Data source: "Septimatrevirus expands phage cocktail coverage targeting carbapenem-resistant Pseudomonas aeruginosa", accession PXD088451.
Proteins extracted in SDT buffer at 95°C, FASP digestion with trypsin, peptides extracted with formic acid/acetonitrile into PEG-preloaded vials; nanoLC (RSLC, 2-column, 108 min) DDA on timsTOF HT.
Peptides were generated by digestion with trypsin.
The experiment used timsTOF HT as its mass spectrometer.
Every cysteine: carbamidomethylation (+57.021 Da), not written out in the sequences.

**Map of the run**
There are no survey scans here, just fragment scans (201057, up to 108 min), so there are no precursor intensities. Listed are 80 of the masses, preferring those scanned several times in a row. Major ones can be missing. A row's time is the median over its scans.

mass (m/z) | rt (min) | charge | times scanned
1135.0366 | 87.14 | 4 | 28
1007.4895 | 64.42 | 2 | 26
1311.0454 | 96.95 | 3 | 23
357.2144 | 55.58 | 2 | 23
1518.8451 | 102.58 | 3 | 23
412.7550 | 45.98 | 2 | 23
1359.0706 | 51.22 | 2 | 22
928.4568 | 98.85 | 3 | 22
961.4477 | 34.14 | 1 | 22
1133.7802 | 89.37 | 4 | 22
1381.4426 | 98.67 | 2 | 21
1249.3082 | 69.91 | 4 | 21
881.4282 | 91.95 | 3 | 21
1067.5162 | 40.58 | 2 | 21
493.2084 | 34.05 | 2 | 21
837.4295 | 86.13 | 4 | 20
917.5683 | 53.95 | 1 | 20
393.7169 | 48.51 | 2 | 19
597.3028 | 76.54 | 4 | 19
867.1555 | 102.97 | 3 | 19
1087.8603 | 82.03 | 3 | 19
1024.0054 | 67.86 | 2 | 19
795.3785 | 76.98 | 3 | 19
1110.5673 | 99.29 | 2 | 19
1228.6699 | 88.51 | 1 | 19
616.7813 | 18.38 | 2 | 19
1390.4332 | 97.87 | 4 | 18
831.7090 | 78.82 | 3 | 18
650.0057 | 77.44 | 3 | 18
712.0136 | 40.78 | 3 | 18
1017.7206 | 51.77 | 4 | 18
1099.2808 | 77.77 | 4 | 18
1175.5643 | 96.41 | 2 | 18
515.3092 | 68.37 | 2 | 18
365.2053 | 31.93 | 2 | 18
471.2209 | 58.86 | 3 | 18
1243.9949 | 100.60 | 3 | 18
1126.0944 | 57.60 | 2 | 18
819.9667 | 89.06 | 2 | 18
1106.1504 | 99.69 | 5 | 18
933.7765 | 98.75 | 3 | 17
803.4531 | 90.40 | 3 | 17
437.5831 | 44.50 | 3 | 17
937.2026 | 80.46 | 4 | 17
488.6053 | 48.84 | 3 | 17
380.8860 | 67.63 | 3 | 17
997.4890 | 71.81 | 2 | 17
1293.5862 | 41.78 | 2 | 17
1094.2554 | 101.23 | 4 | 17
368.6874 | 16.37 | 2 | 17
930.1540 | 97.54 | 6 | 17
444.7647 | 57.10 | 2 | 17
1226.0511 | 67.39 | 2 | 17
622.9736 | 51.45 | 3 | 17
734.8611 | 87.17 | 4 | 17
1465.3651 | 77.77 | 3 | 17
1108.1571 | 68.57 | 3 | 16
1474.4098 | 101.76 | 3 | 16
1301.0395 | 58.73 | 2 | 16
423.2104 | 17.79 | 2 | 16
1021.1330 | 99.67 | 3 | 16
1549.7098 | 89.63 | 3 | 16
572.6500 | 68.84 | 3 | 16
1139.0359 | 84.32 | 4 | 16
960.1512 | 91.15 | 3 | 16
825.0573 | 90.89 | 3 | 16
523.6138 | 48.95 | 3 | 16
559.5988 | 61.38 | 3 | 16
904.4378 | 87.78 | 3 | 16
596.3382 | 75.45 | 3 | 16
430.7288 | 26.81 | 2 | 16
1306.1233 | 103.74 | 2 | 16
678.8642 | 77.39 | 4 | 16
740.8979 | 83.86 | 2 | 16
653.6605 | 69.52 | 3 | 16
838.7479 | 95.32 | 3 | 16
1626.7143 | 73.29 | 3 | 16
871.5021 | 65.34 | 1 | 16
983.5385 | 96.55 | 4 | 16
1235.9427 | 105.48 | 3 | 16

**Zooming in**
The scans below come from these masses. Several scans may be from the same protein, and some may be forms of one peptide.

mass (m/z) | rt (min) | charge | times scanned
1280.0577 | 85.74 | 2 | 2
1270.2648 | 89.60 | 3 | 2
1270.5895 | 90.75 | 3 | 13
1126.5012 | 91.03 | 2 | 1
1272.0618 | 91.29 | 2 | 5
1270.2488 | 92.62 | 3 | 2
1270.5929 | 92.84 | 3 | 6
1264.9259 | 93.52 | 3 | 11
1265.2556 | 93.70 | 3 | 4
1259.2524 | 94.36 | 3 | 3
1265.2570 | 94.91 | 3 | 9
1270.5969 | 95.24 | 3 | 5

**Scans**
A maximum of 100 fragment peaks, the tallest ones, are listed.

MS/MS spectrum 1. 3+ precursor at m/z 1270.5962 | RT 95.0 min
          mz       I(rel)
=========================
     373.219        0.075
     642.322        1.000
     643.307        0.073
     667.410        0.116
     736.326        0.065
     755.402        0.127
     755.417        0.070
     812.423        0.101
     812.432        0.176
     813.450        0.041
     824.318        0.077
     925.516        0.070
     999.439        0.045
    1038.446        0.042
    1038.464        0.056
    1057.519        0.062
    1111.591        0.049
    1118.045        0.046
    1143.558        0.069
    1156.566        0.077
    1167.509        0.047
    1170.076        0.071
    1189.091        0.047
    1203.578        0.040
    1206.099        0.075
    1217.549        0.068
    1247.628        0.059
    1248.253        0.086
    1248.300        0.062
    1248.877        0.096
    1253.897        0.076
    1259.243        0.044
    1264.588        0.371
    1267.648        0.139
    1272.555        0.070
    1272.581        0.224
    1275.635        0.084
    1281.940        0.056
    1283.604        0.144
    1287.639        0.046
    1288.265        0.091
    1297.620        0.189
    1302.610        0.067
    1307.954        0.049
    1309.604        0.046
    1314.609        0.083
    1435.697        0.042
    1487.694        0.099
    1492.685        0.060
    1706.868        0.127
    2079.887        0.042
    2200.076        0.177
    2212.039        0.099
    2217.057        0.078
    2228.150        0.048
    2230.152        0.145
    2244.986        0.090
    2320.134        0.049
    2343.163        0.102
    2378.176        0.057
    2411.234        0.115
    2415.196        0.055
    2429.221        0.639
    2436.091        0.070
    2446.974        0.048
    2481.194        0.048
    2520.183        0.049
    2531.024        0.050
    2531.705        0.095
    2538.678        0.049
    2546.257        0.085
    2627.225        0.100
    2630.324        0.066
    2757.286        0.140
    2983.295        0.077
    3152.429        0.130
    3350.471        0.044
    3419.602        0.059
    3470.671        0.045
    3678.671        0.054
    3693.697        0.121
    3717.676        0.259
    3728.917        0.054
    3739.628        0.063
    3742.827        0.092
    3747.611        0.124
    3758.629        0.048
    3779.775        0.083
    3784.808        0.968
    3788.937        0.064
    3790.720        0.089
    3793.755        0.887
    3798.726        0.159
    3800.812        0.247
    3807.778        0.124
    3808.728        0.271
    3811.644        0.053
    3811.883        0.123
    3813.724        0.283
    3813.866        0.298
Fragment ions:
- y3 +PTR, 373.22
- y6 +PGD, 642.32
- y7 +L, 755.40
- y8 +G, 812.42
- y9 +L, 925.52
- y16, 1706.87
- y21, 2200.08
- y25, 2627.23
- y34-NH3, 3678.67
- precursor-NH3(3+), 1264.59
- precursor, 3808.73
Candidate: IDENGYM[Oxidation]TIEGCPISSYGVFQYSAGQLGLPGDPTR at M+1 [outside chance, 25%]; else IDENGYM[Oxidation]TIEGCPISSYGVFQYSAGQ[Deamidated]LGLPGDPTR [outside chance, 15%]; else IDEN[Deamidated]GYM[Oxidation]TIEGCPISSYGVFQYSAGQLGLPGDPTR [outside chance, 10%]

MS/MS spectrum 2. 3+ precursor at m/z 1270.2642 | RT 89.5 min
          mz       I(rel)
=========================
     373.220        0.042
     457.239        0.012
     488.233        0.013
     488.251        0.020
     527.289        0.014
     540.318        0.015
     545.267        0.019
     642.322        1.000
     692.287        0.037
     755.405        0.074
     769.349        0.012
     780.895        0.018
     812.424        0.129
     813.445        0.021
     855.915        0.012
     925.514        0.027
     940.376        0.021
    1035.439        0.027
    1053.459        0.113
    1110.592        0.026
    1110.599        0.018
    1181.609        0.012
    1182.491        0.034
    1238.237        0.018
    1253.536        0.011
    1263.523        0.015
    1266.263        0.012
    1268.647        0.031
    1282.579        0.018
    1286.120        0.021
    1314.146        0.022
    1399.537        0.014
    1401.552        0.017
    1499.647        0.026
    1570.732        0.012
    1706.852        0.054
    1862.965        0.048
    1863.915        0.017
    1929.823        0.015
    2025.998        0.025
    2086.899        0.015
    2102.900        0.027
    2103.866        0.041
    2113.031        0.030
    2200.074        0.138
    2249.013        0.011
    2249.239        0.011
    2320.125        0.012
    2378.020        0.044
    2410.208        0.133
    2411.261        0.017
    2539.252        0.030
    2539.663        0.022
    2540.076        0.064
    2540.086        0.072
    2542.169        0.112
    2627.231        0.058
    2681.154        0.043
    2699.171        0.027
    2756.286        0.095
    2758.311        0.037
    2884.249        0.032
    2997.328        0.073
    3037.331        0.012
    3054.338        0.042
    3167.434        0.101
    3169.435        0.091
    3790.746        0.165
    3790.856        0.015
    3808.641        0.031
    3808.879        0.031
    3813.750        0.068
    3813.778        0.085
Fragment ions:
- y3 +PTR, 373.22
- y4 +D, 488.25
- y5 +G, 545.27
- y6 +P, 642.32
- y7 +L, 755.41
- y8 +G, 812.42
- y9 +L, 925.51
- y10(2+) +Q, 527.29
- y11 +G, 1110.59
- y12 +A, 1181.61
- y13 +S, 1268.65
- y16 +FQY, 1706.85
- y18 +GV, 1862.97
- y19 +Y, 2026.00
- y20 +S, 2113.03
- y21 +S, 2200.07
- y23 +PI, 2410.21
- y25 +GC, 2627.23
- y25(2+), 1314.15
- y26 +E, 2756.29
- b6, 692.29
- b8 +M[Oxidation]T, 940.38
- b9 +I, 1053.46
- b10 +E, 1182.49
- b12 +GC, 1399.54
- b19, 2102.90
- b21 +FQ, 2378.02
- b24 +YSA, 2699.17
- b26 +GQ, 2884.25
- b27 +L, 2997.33
- b28 +G, 3054.34
- b29 +L, 3167.43
- b9-H2O, 1035.44
- b24-H2O, 2681.15
- b28-NH3, 3037.33
Candidate: IDENGYM[Oxidation]TIEGCPISSYGVFQYSAGQLGLPGDPTR [secure, 99%]

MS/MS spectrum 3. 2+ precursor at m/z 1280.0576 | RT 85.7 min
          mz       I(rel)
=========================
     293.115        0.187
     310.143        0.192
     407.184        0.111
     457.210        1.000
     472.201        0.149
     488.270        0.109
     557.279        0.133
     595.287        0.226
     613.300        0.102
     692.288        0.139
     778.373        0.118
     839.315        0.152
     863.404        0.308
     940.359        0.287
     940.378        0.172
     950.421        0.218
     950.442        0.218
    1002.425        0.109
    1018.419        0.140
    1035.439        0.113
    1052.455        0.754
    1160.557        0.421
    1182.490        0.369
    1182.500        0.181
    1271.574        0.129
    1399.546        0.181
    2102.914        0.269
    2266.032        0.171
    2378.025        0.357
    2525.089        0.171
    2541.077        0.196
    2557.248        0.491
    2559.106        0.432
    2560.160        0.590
Relative to scan 2, the neutral mass is about 1249.67 Da lighter. Shared peaks include scan 2's b6, b8, b10, b12, b19 and b21. Moved by the same mass: scan 2's y18 to 613.30 (y5 here), y21 to 950.42 (y8 here), y23 to 1160.56 (y10 here).
Fragment ions:
- y2 +QY, 310.14
- y3 +F, 457.21
- y5 +GV, 613.30
- y7 +SY, 863.40
- y8 +S, 950.42
- y10 +PI, 1160.56
- b4, 472.20
- b6 +GY, 692.29
- b7 +M[Oxidation], 839.32
- b8 +T, 940.38
- b10 +IE, 1182.50
- b12 +GC, 1399.55
- b19, 2102.91
- b21 +FQ, 2378.03
- y2-NH3, 293.12
- b9-H2O, 1035.44
- precursor, 2559.11
Candidate: IDENGYM[Oxidation]TIEGCPISSYGVFQY [secure, 99%]

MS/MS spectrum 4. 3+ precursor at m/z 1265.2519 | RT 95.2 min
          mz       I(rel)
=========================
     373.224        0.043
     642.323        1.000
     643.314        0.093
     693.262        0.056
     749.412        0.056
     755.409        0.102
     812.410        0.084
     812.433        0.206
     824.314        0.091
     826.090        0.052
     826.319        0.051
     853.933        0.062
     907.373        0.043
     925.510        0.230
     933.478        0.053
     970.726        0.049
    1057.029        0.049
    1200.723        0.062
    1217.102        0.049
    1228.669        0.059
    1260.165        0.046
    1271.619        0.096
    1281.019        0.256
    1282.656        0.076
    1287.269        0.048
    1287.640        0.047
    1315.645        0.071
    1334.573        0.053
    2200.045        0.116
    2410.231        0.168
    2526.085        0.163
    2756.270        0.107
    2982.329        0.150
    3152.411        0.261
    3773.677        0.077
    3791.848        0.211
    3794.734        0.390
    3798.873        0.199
Relative to scan 2, this peptide measures about 15.04 Da lighter. Recurring here: that scan's y3, y6, y7, y8, y9, y21, y23 and y26. Shifted by that mass: that scan's b27 to 2982.33, b29 to 3152.41.
Fragment ions:
- y3 +PTR, 373.22
- y6 +PGD, 642.32
- y7 +L, 755.41
- y8 +G, 812.43
- y9 +L, 925.51
- y16(2+), 853.93
- y20(2+), 1057.03
- y21 +S, 2200.05
- y23 +PI, 2410.23
- y26 +EGC, 2756.27
- b6, 693.26
- b7 +M, 824.31
- b22, 2526.09
- b27, 2982.33
- b29 +GL, 3152.41
Candidate: IDEN[Deamidated]GYMTIEGCPISSYGVFQYSAGQLGLPGDPTR [favoured, 80%]

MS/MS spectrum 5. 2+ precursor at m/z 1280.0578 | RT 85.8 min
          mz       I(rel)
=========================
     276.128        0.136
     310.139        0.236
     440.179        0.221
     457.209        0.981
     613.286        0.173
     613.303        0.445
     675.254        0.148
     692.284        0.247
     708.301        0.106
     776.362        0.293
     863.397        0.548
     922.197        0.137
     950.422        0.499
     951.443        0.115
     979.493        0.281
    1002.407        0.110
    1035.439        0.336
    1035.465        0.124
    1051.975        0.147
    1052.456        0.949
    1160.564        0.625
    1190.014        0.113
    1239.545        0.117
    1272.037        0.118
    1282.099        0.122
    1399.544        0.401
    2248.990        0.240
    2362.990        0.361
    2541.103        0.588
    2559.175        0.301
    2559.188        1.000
Same precursor as scan 3 and at about the same time. Shared peaks include that scan's b6, b12, y2, y3, y5, y7, y8 and y10.
Fragment ions:
- y2 +QY, 310.14
- y3 +F, 457.21
- y5 +GV, 613.30
- y6 +Y, 776.36
- y7 +S, 863.40
- y8 +S, 950.42
- y10 +PI, 1160.56
- b6, 692.28
- b12, 1399.54
- y3-NH3, 440.18
- b6-NH3, 675.25
- b9-H2O, 1035.44
Candidate: IDENGYM[Oxidation]TIEGCPISSYGVFQY [probable, 90%]

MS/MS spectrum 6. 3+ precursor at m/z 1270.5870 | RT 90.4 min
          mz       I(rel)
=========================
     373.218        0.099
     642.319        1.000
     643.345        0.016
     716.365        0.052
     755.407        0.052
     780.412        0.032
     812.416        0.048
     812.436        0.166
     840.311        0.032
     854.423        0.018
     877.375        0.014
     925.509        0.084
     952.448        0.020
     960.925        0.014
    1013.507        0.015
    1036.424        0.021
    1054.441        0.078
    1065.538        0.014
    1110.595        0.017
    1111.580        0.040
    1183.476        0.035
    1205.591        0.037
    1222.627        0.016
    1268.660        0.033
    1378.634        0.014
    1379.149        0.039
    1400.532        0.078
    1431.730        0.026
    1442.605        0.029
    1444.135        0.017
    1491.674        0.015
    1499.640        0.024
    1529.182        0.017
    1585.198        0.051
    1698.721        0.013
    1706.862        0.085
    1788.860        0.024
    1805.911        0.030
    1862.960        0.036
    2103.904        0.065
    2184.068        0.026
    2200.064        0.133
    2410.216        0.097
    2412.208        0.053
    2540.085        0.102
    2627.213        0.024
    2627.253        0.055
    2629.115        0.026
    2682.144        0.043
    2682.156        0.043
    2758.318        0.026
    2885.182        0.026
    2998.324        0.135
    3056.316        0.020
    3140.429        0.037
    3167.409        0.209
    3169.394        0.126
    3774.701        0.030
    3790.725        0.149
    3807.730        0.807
Compared with scan 2, this peptide measures about 0.97 Da heavier. Shared peaks include scan 2's y9, y11, y13, y16, y18, y21, y23 and y25. Shifted by that mass: scan 2's b9 to 1054.44, b10 to 1183.48, b12 to 1400.53, b19 to 2103.90, b26 to 2885.18.
Fragment ions:
- y3 +PTR, 373.22
- y6 +PGD, 642.32
- y7 +L, 755.41
- y8 +G, 812.42
- y9 +L, 925.51
- y11 +GQ, 1110.60
- y13 +SA, 1268.66
- y14 +Y, 1431.73
- y14(2+), 716.37
- y16 +FQ, 1706.86
- y17 +V, 1805.91
- y18 +G, 1862.96
- y19(2+) +Y, 1013.51
- y21 +SS, 2200.06
- y23 +PI, 2410.22
- y23(2+), 1205.59
- y25 +GC, 2627.25
- y26(2+) +E, 1378.63
- b7, 840.31
- b9 +TI, 1054.44
- b10 +E, 1183.48
- b12 +GC, 1400.53
- b19, 2103.90
- b23, 2629.12
- b26 +AGQ, 2885.18
- b27 +L, 2998.32
- y17-NH3, 1788.86
- b9-H2O, 1036.42
- b24-H2O, 2682.14
Candidate: IDEN[Deamidated]GYM[Oxidation]TIEGCPISSYGVFQYSAGQLGLPGDPTR [probable, 90%]

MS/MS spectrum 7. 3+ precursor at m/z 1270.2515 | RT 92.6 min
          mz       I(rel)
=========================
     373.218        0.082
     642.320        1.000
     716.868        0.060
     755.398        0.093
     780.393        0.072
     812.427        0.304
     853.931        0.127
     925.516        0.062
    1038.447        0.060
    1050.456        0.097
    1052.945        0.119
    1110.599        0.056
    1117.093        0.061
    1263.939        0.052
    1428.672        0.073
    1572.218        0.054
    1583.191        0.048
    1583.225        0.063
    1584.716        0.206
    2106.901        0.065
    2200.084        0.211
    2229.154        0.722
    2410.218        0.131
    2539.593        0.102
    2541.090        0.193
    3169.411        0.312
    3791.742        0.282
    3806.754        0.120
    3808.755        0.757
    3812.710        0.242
Same precursor as scan 2, but 3 min later. The peaks in common include that scan's y3, y6, y7, y8, y9, y11, y21 and y23.
Fragment ions:
- y3 +PTR, 373.22
- y6 +PGD, 642.32
- y7 +L, 755.40
- y8 +G, 812.43
- y9 +L, 925.52
- y11 +GQ, 1110.60
- y15(2+), 780.39
- y16(2+) +F, 853.93
- y21, 2200.08
- y23 +PI, 2410.22
- b22, 2541.09
- precursor, 3808.76
Candidate: IDENGYM[Oxidation]TIEGCPISSYGVFQYSAGQLGLPGDPTR [probable, 90%]

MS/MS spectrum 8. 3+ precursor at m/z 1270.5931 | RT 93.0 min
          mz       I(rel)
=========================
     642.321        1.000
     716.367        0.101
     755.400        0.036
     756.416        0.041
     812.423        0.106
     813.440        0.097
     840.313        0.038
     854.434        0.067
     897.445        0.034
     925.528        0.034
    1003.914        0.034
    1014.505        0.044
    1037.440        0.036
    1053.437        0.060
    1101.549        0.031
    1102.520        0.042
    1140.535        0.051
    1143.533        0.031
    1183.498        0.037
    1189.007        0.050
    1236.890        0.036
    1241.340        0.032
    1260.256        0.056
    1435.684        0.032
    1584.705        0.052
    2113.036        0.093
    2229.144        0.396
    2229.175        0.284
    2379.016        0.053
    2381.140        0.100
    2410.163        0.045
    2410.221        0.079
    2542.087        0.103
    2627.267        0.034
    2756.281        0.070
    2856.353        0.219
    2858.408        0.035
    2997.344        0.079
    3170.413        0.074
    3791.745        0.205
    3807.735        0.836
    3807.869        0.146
Same precursor as scan 6, but 3 min later. Recurring here: that scan's b10, y6, y7, y8, y9, y14(2+), y23 and y25.
Fragment ions:
- y6, 642.32
- y7 +L, 755.40
- y8 +G, 812.42
- y9 +L, 925.53
- y14(2+), 716.37
- y20, 2113.04
- y23 +PIS, 2410.22
- y25 +GC, 2627.27
- y26 +E, 2756.28
- b7, 840.31
- b10 +TIE, 1183.50
- b21, 2379.02
- b22 +Y, 2542.09
Candidate: IDEN[Deamidated]GYM[Oxidation]TIEGCPISSYGVFQYSAGQLGLPGDPTR [favoured, 80%]

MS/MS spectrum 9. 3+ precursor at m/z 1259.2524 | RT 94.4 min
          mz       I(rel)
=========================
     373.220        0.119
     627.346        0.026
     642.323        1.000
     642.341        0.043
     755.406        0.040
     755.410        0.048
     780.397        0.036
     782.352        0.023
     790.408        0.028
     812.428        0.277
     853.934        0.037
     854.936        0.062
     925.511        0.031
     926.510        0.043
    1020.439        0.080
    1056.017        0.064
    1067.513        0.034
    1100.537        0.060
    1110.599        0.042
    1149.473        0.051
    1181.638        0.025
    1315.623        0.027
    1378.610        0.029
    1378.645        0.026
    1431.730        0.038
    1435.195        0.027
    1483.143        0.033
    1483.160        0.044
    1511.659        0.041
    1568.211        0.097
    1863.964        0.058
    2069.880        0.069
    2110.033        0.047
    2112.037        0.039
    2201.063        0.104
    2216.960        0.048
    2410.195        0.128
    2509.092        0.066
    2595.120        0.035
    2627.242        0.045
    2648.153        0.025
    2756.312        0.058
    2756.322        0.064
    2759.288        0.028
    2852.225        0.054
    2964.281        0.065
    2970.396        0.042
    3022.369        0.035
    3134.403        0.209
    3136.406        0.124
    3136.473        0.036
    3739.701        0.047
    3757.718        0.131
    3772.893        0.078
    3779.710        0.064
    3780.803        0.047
Fragment ions:
- y3 +PTR, 373.22
- y6 +PGD, 642.32
- y7 +L, 755.41
- y8 +G, 812.43
- y9 +L, 925.51
- y11 +GQ, 1110.60
- y12 +A, 1181.64
- y14 +YS, 1431.73
- y15(2+) +Q, 780.40
- y16(2+) +F, 853.93
- y21(2+), 1100.54
- y23 +PI, 2410.20
- y25 +GC, 2627.24
- y26 +E, 2756.31
- y26(2+), 1378.65
- y27(2+) +I, 1435.20
- y28 +T, 2970.40
- b9, 1020.44
- b10 +E, 1149.47
- b19, 2069.88
- b20 +F, 2216.96
- b23 +QYS, 2595.12
- b27, 2964.28
- b29 +GL, 3134.40
- b24-H2O, 2648.15
Candidate: IDEN[Ammonia-loss]GYMTIEGCPISSYGVFQYSAGQLGLPGDPTR [outside chance, 35%]

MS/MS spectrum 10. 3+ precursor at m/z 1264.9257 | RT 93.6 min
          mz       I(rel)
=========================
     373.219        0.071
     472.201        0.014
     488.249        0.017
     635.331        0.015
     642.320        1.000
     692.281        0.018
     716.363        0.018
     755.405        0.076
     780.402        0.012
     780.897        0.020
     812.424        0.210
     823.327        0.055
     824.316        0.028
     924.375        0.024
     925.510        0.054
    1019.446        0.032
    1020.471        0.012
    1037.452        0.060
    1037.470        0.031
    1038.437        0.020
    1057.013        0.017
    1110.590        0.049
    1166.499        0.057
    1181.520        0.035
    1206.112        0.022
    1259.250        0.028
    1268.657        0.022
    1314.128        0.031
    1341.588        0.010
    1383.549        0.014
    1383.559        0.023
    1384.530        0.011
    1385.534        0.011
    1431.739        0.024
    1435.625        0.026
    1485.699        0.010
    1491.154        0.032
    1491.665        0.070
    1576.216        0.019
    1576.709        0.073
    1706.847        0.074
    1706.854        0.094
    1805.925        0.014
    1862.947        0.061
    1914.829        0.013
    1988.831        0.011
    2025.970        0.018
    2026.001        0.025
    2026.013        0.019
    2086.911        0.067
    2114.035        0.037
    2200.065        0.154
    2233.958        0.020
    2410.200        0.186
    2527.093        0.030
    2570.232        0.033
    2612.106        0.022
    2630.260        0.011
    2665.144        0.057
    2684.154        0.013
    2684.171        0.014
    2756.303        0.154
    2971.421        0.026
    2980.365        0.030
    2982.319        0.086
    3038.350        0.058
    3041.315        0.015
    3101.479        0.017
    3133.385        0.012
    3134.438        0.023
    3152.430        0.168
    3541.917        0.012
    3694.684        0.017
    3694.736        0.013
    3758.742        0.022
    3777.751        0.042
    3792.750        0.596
Relative to scan 7, this peptide measures about 15.98 Da lighter. The peaks in common include that scan's y6, y7, y8, y9, y11, y15(2+), y21 and y23.
Fragment ions:
- y3 +PTR, 373.22
- y4 +D, 488.25
- y6 +PG, 642.32
- y7 +L, 755.41
- y8 +G, 812.42
- y9 +L, 925.51
- y11 +GQ, 1110.59
- y13 +SA, 1268.66
- y14 +Y, 1431.74
- y14(2+), 716.36
- y15(2+) +Q, 780.40
- y16 +F, 1706.85
- y17 +V, 1805.93
- y18 +G, 1862.95
- y19 +Y, 2026.00
- y20(2+) +S, 1057.01
- y21 +S, 2200.07
- y23 +PI, 2410.20
- y24 +C, 2570.23
- y25(2+) +G, 1314.13
- y26 +E, 2756.30
- y28(2+) +TI, 1485.70
- y29 +M, 3101.48
- b4, 472.20
- b6 +GY, 692.28
- b7 +M, 823.33
- b8 +T, 924.38
- b9 +I, 1037.45
- b10 +E, 1166.50
- b12 +GC, 1383.56
- b19, 2086.91
- b20 +F, 2233.96
- b23 +QYS, 2612.11
- b28, 3038.35
- b9-H2O, 1019.45
- b24-H2O, 2665.14
- b29-H2O, 3133.39
- b29-NH3, 3134.44
- precursor-NH3(3+), 1259.25
- precursor, 3792.75
- y15(2+) M+1, 780.90
Candidate: IDENGYMTIEGCPISSYGVFQYSAGQLGLPGDPTR [secure, 99%]

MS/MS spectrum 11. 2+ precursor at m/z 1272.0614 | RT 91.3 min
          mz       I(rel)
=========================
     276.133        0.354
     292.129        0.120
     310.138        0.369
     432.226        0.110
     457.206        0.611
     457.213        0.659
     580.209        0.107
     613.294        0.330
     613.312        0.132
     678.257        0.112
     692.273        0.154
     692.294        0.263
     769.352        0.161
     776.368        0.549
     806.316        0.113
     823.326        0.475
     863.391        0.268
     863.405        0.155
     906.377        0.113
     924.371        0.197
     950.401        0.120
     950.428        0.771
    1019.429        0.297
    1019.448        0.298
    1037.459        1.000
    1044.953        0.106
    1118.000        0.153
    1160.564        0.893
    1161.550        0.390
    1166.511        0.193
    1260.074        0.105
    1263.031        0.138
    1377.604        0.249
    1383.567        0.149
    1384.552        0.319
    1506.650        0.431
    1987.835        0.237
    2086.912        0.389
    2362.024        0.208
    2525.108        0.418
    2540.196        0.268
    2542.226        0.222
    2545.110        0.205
Against scan 3, the neutral mass is about 15.99 Da lighter. Shared peaks include scan 3's b6, y2, y3, y5, y7, y8 and y10. Shifted by that mass: scan 3's b7 to 823.33, b8 to 924.37, b10 to 1166.51, b12 to 1383.57, b19 to 2086.91.
Fragment ions:
- y2 +QY, 310.14
- y3 +F, 457.21
- y5 +GV, 613.29
- y6 +Y, 776.37
- y7 +S, 863.39
- y8 +S, 950.43
- y10 +PI, 1160.56
- y12 +GC, 1377.60
- y13 +E, 1506.65
- b6, 692.29
- b7 +M, 823.33
- b8 +T, 924.37
- b9 +I, 1037.46
- b10 +E, 1166.51
- b12 +GC, 1383.57
- b18, 1987.84
- b19 +V, 2086.91
- b21 +FQ, 2362.02
- y2-H2O, 292.13
- b7-NH3, 806.32
- b8-H2O, 906.38
- b9-H2O, 1019.45
- precursor-H2O(2+), 1263.03
- internal-FQ, 276.13
- internal-GVFQ, 432.23
Candidate: IDENGYMTIEGCPISSYGVFQY [secure, 99%]

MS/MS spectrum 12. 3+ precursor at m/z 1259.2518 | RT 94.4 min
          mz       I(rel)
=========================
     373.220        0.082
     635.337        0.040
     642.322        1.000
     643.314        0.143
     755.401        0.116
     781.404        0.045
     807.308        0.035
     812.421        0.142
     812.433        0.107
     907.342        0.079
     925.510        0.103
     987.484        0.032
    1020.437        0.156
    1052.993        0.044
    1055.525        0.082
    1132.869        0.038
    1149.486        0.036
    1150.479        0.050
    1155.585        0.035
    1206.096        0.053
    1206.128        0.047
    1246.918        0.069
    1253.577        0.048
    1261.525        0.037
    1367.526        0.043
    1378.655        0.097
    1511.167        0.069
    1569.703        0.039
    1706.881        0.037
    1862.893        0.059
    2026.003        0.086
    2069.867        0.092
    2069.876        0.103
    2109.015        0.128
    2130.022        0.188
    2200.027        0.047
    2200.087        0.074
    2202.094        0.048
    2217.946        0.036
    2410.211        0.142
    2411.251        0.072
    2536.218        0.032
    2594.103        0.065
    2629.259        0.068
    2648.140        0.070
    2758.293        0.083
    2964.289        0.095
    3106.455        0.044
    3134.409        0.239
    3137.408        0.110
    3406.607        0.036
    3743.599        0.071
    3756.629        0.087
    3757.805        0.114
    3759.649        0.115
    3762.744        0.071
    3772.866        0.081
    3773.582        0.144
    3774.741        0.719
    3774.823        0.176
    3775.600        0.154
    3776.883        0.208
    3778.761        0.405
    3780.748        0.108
Fragment ions:
- y3 +PTR, 373.22
- y6 +PGD, 642.32
- y7 +L, 755.40
- y8 +G, 812.42
- y9 +L, 925.51
- y16, 1706.88
- y19 +YGV, 2026.00
- y21 +SS, 2200.09
- y23 +PI, 2410.21
- y26(2+) +EGC, 1378.66
- b8, 907.34
- b9 +I, 1020.44
- b10 +E, 1149.49
- b19, 2069.88
- b27, 2964.29
- b29 +GL, 3134.41
- b24-H2O, 2648.14
- precursor-NH3(3+), 1253.58
Candidate: IDEN[Ammonia-loss]GYMTIEGCPISSYGVFQYSAGQLGLPGDPTR [outside chance, 35%]

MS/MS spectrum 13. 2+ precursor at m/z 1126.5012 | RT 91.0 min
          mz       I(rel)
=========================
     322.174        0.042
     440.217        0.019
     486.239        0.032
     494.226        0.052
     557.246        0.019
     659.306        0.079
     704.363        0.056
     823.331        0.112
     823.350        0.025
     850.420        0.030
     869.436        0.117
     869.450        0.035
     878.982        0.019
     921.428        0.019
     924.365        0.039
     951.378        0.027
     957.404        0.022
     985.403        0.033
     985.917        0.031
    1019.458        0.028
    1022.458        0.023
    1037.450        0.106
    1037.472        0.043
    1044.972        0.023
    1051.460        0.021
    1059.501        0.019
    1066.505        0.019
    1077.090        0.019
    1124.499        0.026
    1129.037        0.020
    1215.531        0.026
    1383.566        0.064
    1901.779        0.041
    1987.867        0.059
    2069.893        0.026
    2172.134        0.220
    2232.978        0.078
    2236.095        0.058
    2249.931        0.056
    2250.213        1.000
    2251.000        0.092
Relative to scan 11, the neutral mass is about 291.12 Da lighter. The peaks in common include scan 11's b7, b8, b9, b12 and b18. Shifted by that mass: scan 11's y5 to 322.17 (y3 here), y8 to 659.31 (y6 here), y10 to 869.44 (y8 here), y13 to 1215.53 (y11 here).
Fragment ions:
- y3 +GVF, 322.17
- y6 +SSY, 659.31
- y8 +PI, 869.44
- y11 +EGC, 1215.53
- b7, 823.33
- b8 +T, 924.37
- b9 +I, 1037.47
- b12 +EGC, 1383.57
- b18, 1987.87
- b9-H2O, 1019.46
- b19-NH3, 2069.89
Candidate: IDENGYMTIEGCPISSYGVF [probable, 90%]

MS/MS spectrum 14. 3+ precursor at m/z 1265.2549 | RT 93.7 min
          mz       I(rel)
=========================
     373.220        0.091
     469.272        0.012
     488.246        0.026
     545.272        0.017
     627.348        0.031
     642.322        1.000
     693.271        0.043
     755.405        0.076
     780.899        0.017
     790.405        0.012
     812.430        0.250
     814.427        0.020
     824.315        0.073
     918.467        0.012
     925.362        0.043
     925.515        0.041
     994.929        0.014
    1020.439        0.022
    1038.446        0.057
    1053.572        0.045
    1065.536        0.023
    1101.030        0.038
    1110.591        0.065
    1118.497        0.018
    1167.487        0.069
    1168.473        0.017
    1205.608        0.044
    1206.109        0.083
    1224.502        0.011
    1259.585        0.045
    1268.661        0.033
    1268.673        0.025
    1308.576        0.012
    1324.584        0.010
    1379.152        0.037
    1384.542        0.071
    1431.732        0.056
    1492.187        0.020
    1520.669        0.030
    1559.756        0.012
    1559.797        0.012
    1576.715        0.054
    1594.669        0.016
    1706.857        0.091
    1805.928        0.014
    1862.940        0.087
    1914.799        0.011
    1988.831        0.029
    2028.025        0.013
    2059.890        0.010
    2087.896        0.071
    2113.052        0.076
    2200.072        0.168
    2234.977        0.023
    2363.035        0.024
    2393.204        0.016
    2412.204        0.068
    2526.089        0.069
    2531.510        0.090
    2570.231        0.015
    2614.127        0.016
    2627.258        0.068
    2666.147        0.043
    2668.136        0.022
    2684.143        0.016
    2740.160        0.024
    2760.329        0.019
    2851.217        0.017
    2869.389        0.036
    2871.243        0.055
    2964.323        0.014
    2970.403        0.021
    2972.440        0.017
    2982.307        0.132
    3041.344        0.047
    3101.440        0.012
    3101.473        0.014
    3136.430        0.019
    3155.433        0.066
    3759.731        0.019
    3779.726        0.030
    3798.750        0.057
Against scan 10, the neutral mass is about 0.99 Da heavier. The peaks in common include that scan's y13, y14, y16, y17, y18, y21, y24 and y29. Moved by the same mass: scan 10's b6 to 693.27, b7 to 824.32, b8 to 925.36, b9 to 1038.45, b10 to 1167.49.
Fragment ions:
- y3 +PTR, 373.22
- y4 +D, 488.25
- y5 +G, 545.27
- y6 +P, 642.32
- y7 +L, 755.41
- y8 +G, 812.43
- y9 +L, 925.52
- y10 +Q, 1053.57
- y11 +G, 1110.59
- y13 +SA, 1268.66
- y14 +Y, 1431.73
- y15 +Q, 1559.80
- y16 +F, 1706.86
- y17 +V, 1805.93
- y18 +G, 1862.94
- y20 +SY, 2113.05
- y21 +S, 2200.07
- y23(2+) +PI, 1205.61
- y24 +C, 2570.23
- y25 +G, 2627.26
- y27 +IE, 2869.39
- y28 +T, 2970.40
- y29 +M, 3101.47
- b6, 693.27
- b7 +M, 824.32
- b8 +T, 925.36
- b9 +I, 1038.45
- b10 +E, 1167.49
- b11 +G, 1224.50
- b12 +C, 1384.54
- b14 +PI, 1594.67
- b18, 1988.83
- b19 +V, 2087.90
- b20 +F, 2234.98
- b21 +Q, 2363.04
- b22 +Y, 2526.09
- b24 +SA, 2684.14
- b27 +GQL, 2982.31
- y23-NH3, 2393.20
- b9-H2O, 1020.44
- b17-NH3, 1914.80
- b24-H2O, 2666.15
- b26-H2O, 2851.22
- b27-H2O, 2964.32
- a19, 2059.89
- precursor-NH3(3+), 1259.59
- y23(2+) M+1, 1206.11
Candidate: IDEN[Deamidated]GYMTIEGCPISSYGVFQYSAGQLGLPGDPTR [probable, 90%]

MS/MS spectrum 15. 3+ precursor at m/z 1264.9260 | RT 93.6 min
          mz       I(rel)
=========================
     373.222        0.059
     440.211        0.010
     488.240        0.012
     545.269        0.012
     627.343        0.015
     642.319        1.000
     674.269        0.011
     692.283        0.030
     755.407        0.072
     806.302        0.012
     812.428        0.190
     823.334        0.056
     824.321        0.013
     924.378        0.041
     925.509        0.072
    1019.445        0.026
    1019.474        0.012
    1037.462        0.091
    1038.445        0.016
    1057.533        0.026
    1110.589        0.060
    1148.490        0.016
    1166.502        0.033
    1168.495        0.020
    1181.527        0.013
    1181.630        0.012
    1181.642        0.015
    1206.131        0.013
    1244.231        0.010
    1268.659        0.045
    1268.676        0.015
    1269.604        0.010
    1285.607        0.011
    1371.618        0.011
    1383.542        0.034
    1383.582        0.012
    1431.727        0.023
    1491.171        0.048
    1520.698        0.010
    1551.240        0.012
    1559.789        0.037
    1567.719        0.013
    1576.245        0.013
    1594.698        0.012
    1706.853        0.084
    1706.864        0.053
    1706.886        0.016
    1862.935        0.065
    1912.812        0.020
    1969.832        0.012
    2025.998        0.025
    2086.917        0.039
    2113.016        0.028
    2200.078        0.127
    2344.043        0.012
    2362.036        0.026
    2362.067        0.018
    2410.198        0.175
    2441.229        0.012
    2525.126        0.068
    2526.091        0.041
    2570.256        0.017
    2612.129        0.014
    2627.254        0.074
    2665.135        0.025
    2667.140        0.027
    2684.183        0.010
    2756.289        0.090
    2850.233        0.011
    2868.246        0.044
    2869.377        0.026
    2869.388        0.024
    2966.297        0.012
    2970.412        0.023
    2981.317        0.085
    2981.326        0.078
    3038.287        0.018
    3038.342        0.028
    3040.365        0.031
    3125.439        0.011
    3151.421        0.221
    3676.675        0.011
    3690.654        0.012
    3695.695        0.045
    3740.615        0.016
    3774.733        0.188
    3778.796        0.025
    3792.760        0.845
The same precursor as scan 10 and at about the same time. Shared peaks include scan 10's y14, y16, y18, y19, y21, y23, y24 and y26.
Fragment ions:
- y3 +PTR, 373.22
- y4 +D, 488.24
- y5 +G, 545.27
- y6 +P, 642.32
- y7 +L, 755.41
- y8 +G, 812.43
- y9 +L, 925.51
- y11 +GQ, 1110.59
- y12 +A, 1181.63
- y13 +S, 1268.66
- y14 +Y, 1431.73
- y15 +Q, 1559.79
- y16 +F, 1706.85
- y18 +GV, 1862.94
- y19 +Y, 2026.00
- y20 +S, 2113.02
- y21 +S, 2200.08
- y23 +PI, 2410.20
- y24 +C, 2570.26
- y24(2+), 1285.61
- y25 +G, 2627.25
- y26 +E, 2756.29
- y27 +I, 2869.39
- y28 +T, 2970.41
- y29(2+) +M, 1551.24
- b6, 692.28
- b7 +M, 823.33
- b8 +T, 924.38
- b9 +I, 1037.46
- b10 +E, 1166.50
- b12 +GC, 1383.54
- b19, 2086.92
- b21 +FQ, 2362.04
- b22 +Y, 2525.13
- b23 +S, 2612.13
- b26 +AGQ, 2868.25
- b27 +L, 2981.33
- b28 +G, 3038.34
- b29 +L, 3151.42
- b6-H2O, 674.27
- b7-NH3, 806.30
- b9-H2O, 1019.45
- b10-H2O, 1148.49
- b17-H2O, 1912.81
- b18-H2O, 1969.83
- b21-H2O, 2344.04
- b24-H2O, 2665.14
- b26-H2O, 2850.23
- precursor, 3792.76
Candidate: IDENGYMTIEGCPISSYGVFQYSAGQLGLPGDPTR [secure, 99%]

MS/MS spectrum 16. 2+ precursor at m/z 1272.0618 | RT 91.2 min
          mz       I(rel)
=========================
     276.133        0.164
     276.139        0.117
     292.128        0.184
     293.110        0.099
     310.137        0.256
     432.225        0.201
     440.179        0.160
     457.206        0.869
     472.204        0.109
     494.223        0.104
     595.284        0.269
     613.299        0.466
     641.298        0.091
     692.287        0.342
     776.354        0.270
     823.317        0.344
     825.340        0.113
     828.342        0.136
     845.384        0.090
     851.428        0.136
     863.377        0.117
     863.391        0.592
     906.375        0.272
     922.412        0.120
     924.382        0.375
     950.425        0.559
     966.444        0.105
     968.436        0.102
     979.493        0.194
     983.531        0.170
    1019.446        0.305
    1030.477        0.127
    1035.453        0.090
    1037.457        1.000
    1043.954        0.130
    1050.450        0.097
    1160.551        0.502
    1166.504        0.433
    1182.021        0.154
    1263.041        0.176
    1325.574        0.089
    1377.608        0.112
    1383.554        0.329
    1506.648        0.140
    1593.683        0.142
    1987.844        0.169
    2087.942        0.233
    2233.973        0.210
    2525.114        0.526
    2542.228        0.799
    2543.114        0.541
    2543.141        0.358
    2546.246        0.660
The same precursor as scan 11 and at about the same time. Shared peaks include that scan's y3, y5, y6, y7, y8, y10, y12 and y13.
Fragment ions:
- y2 +QY, 310.14
- y3 +F, 457.21
- y5 +GV, 613.30
- y6 +Y, 776.35
- y7 +S, 863.39
- y8 +S, 950.43
- y10 +PI, 1160.55
- y12 +GC, 1377.61
- y13 +E, 1506.65
- b4, 472.20
- b6 +GY, 692.29
- b7 +M, 823.32
- b8 +T, 924.38
- b9 +I, 1037.46
- b10 +E, 1166.50
- b12 +GC, 1383.55
- b14 +PI, 1593.68
- b18, 1987.84
- b20 +VF, 2233.97
- y2-H2O, 292.13
- y2-NH3, 293.11
- y3-NH3, 440.18
- y7-H2O, 845.38
- b8-H2O, 906.38
- b9-H2O, 1019.45
- precursor-H2O(2+), 1263.04
- precursor, 2543.11
- internal-FQ, 276.13
- internal-GVFQ, 432.23
Candidate: IDENGYMTIEGCPISSYGVFQY [secure, 99%]

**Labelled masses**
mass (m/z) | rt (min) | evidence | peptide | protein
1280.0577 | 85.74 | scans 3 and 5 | IDENGYM[Oxidation]TIEGCPISSYGVFQY | Virion protein (A0A6M4B745)
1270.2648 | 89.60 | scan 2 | IDENGYM[Oxidation]TIEGCPISSYGVFQYSAGQLGLPGDPTR | Virion protein (A0A6M4B745)
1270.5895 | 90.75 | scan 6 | IDEN[Deamidated]GYM[Oxidation]TIEGCPISSYGVFQYSAGQLGLPGDPTR | Virion protein (A0A6M4B745)
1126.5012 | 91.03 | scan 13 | IDENGYMTIEGCPISSYGVF | Virion protein (A0A6M4B745)
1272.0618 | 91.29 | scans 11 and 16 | IDENGYMTIEGCPISSYGVFQY | Virion protein (A0A6M4B745)
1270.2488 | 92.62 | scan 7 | IDENGYM[Oxidation]TIEGCPISSYGVFQYSAGQLGLPGDPTR | Virion protein (A0A6M4B745)
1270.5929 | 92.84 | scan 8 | IDEN[Deamidated]GYM[Oxidation]TIEGCPISSYGVFQYSAGQLGLPGDPTR (uncertain) | Virion protein (A0A6M4B745), if the peptide is right
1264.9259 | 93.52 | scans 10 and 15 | IDENGYMTIEGCPISSYGVFQYSAGQLGLPGDPTR | Virion protein (A0A6M4B745)
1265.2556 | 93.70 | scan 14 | IDEN[Deamidated]GYMTIEGCPISSYGVFQYSAGQLGLPGDPTR | Virion protein (A0A6M4B745)
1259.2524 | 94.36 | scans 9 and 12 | IDEN[Ammonia-loss]GYMTIEGCPISSYGVFQYSAGQLGLPGDPTR (only a guess) | Virion protein (A0A6M4B745), if the peptide is right
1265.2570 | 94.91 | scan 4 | IDEN[Deamidated]GYMTIEGCPISSYGVFQYSAGQLGLPGDPTR (uncertain) | Virion protein (A0A6M4B745), if the peptide is right
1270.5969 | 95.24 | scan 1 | IDENGYM[Oxidation]TIEGCPISSYGVFQYSAGQLGLPGDPTR at M+1 (only a guess) | Virion protein (A0A6M4B745), if the peptide is right

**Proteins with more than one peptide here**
- Scans 2, 3, 5, 6, 7, 10, 11, 13, 14, 15 and 16: 3 peptides of Virion protein (A0A6M4B745, Pseudomonas phage Epa15). These scans cover residues 8-42 of its 477 residues. Scans 1, 4, 8, 9 and 12 may belong here too.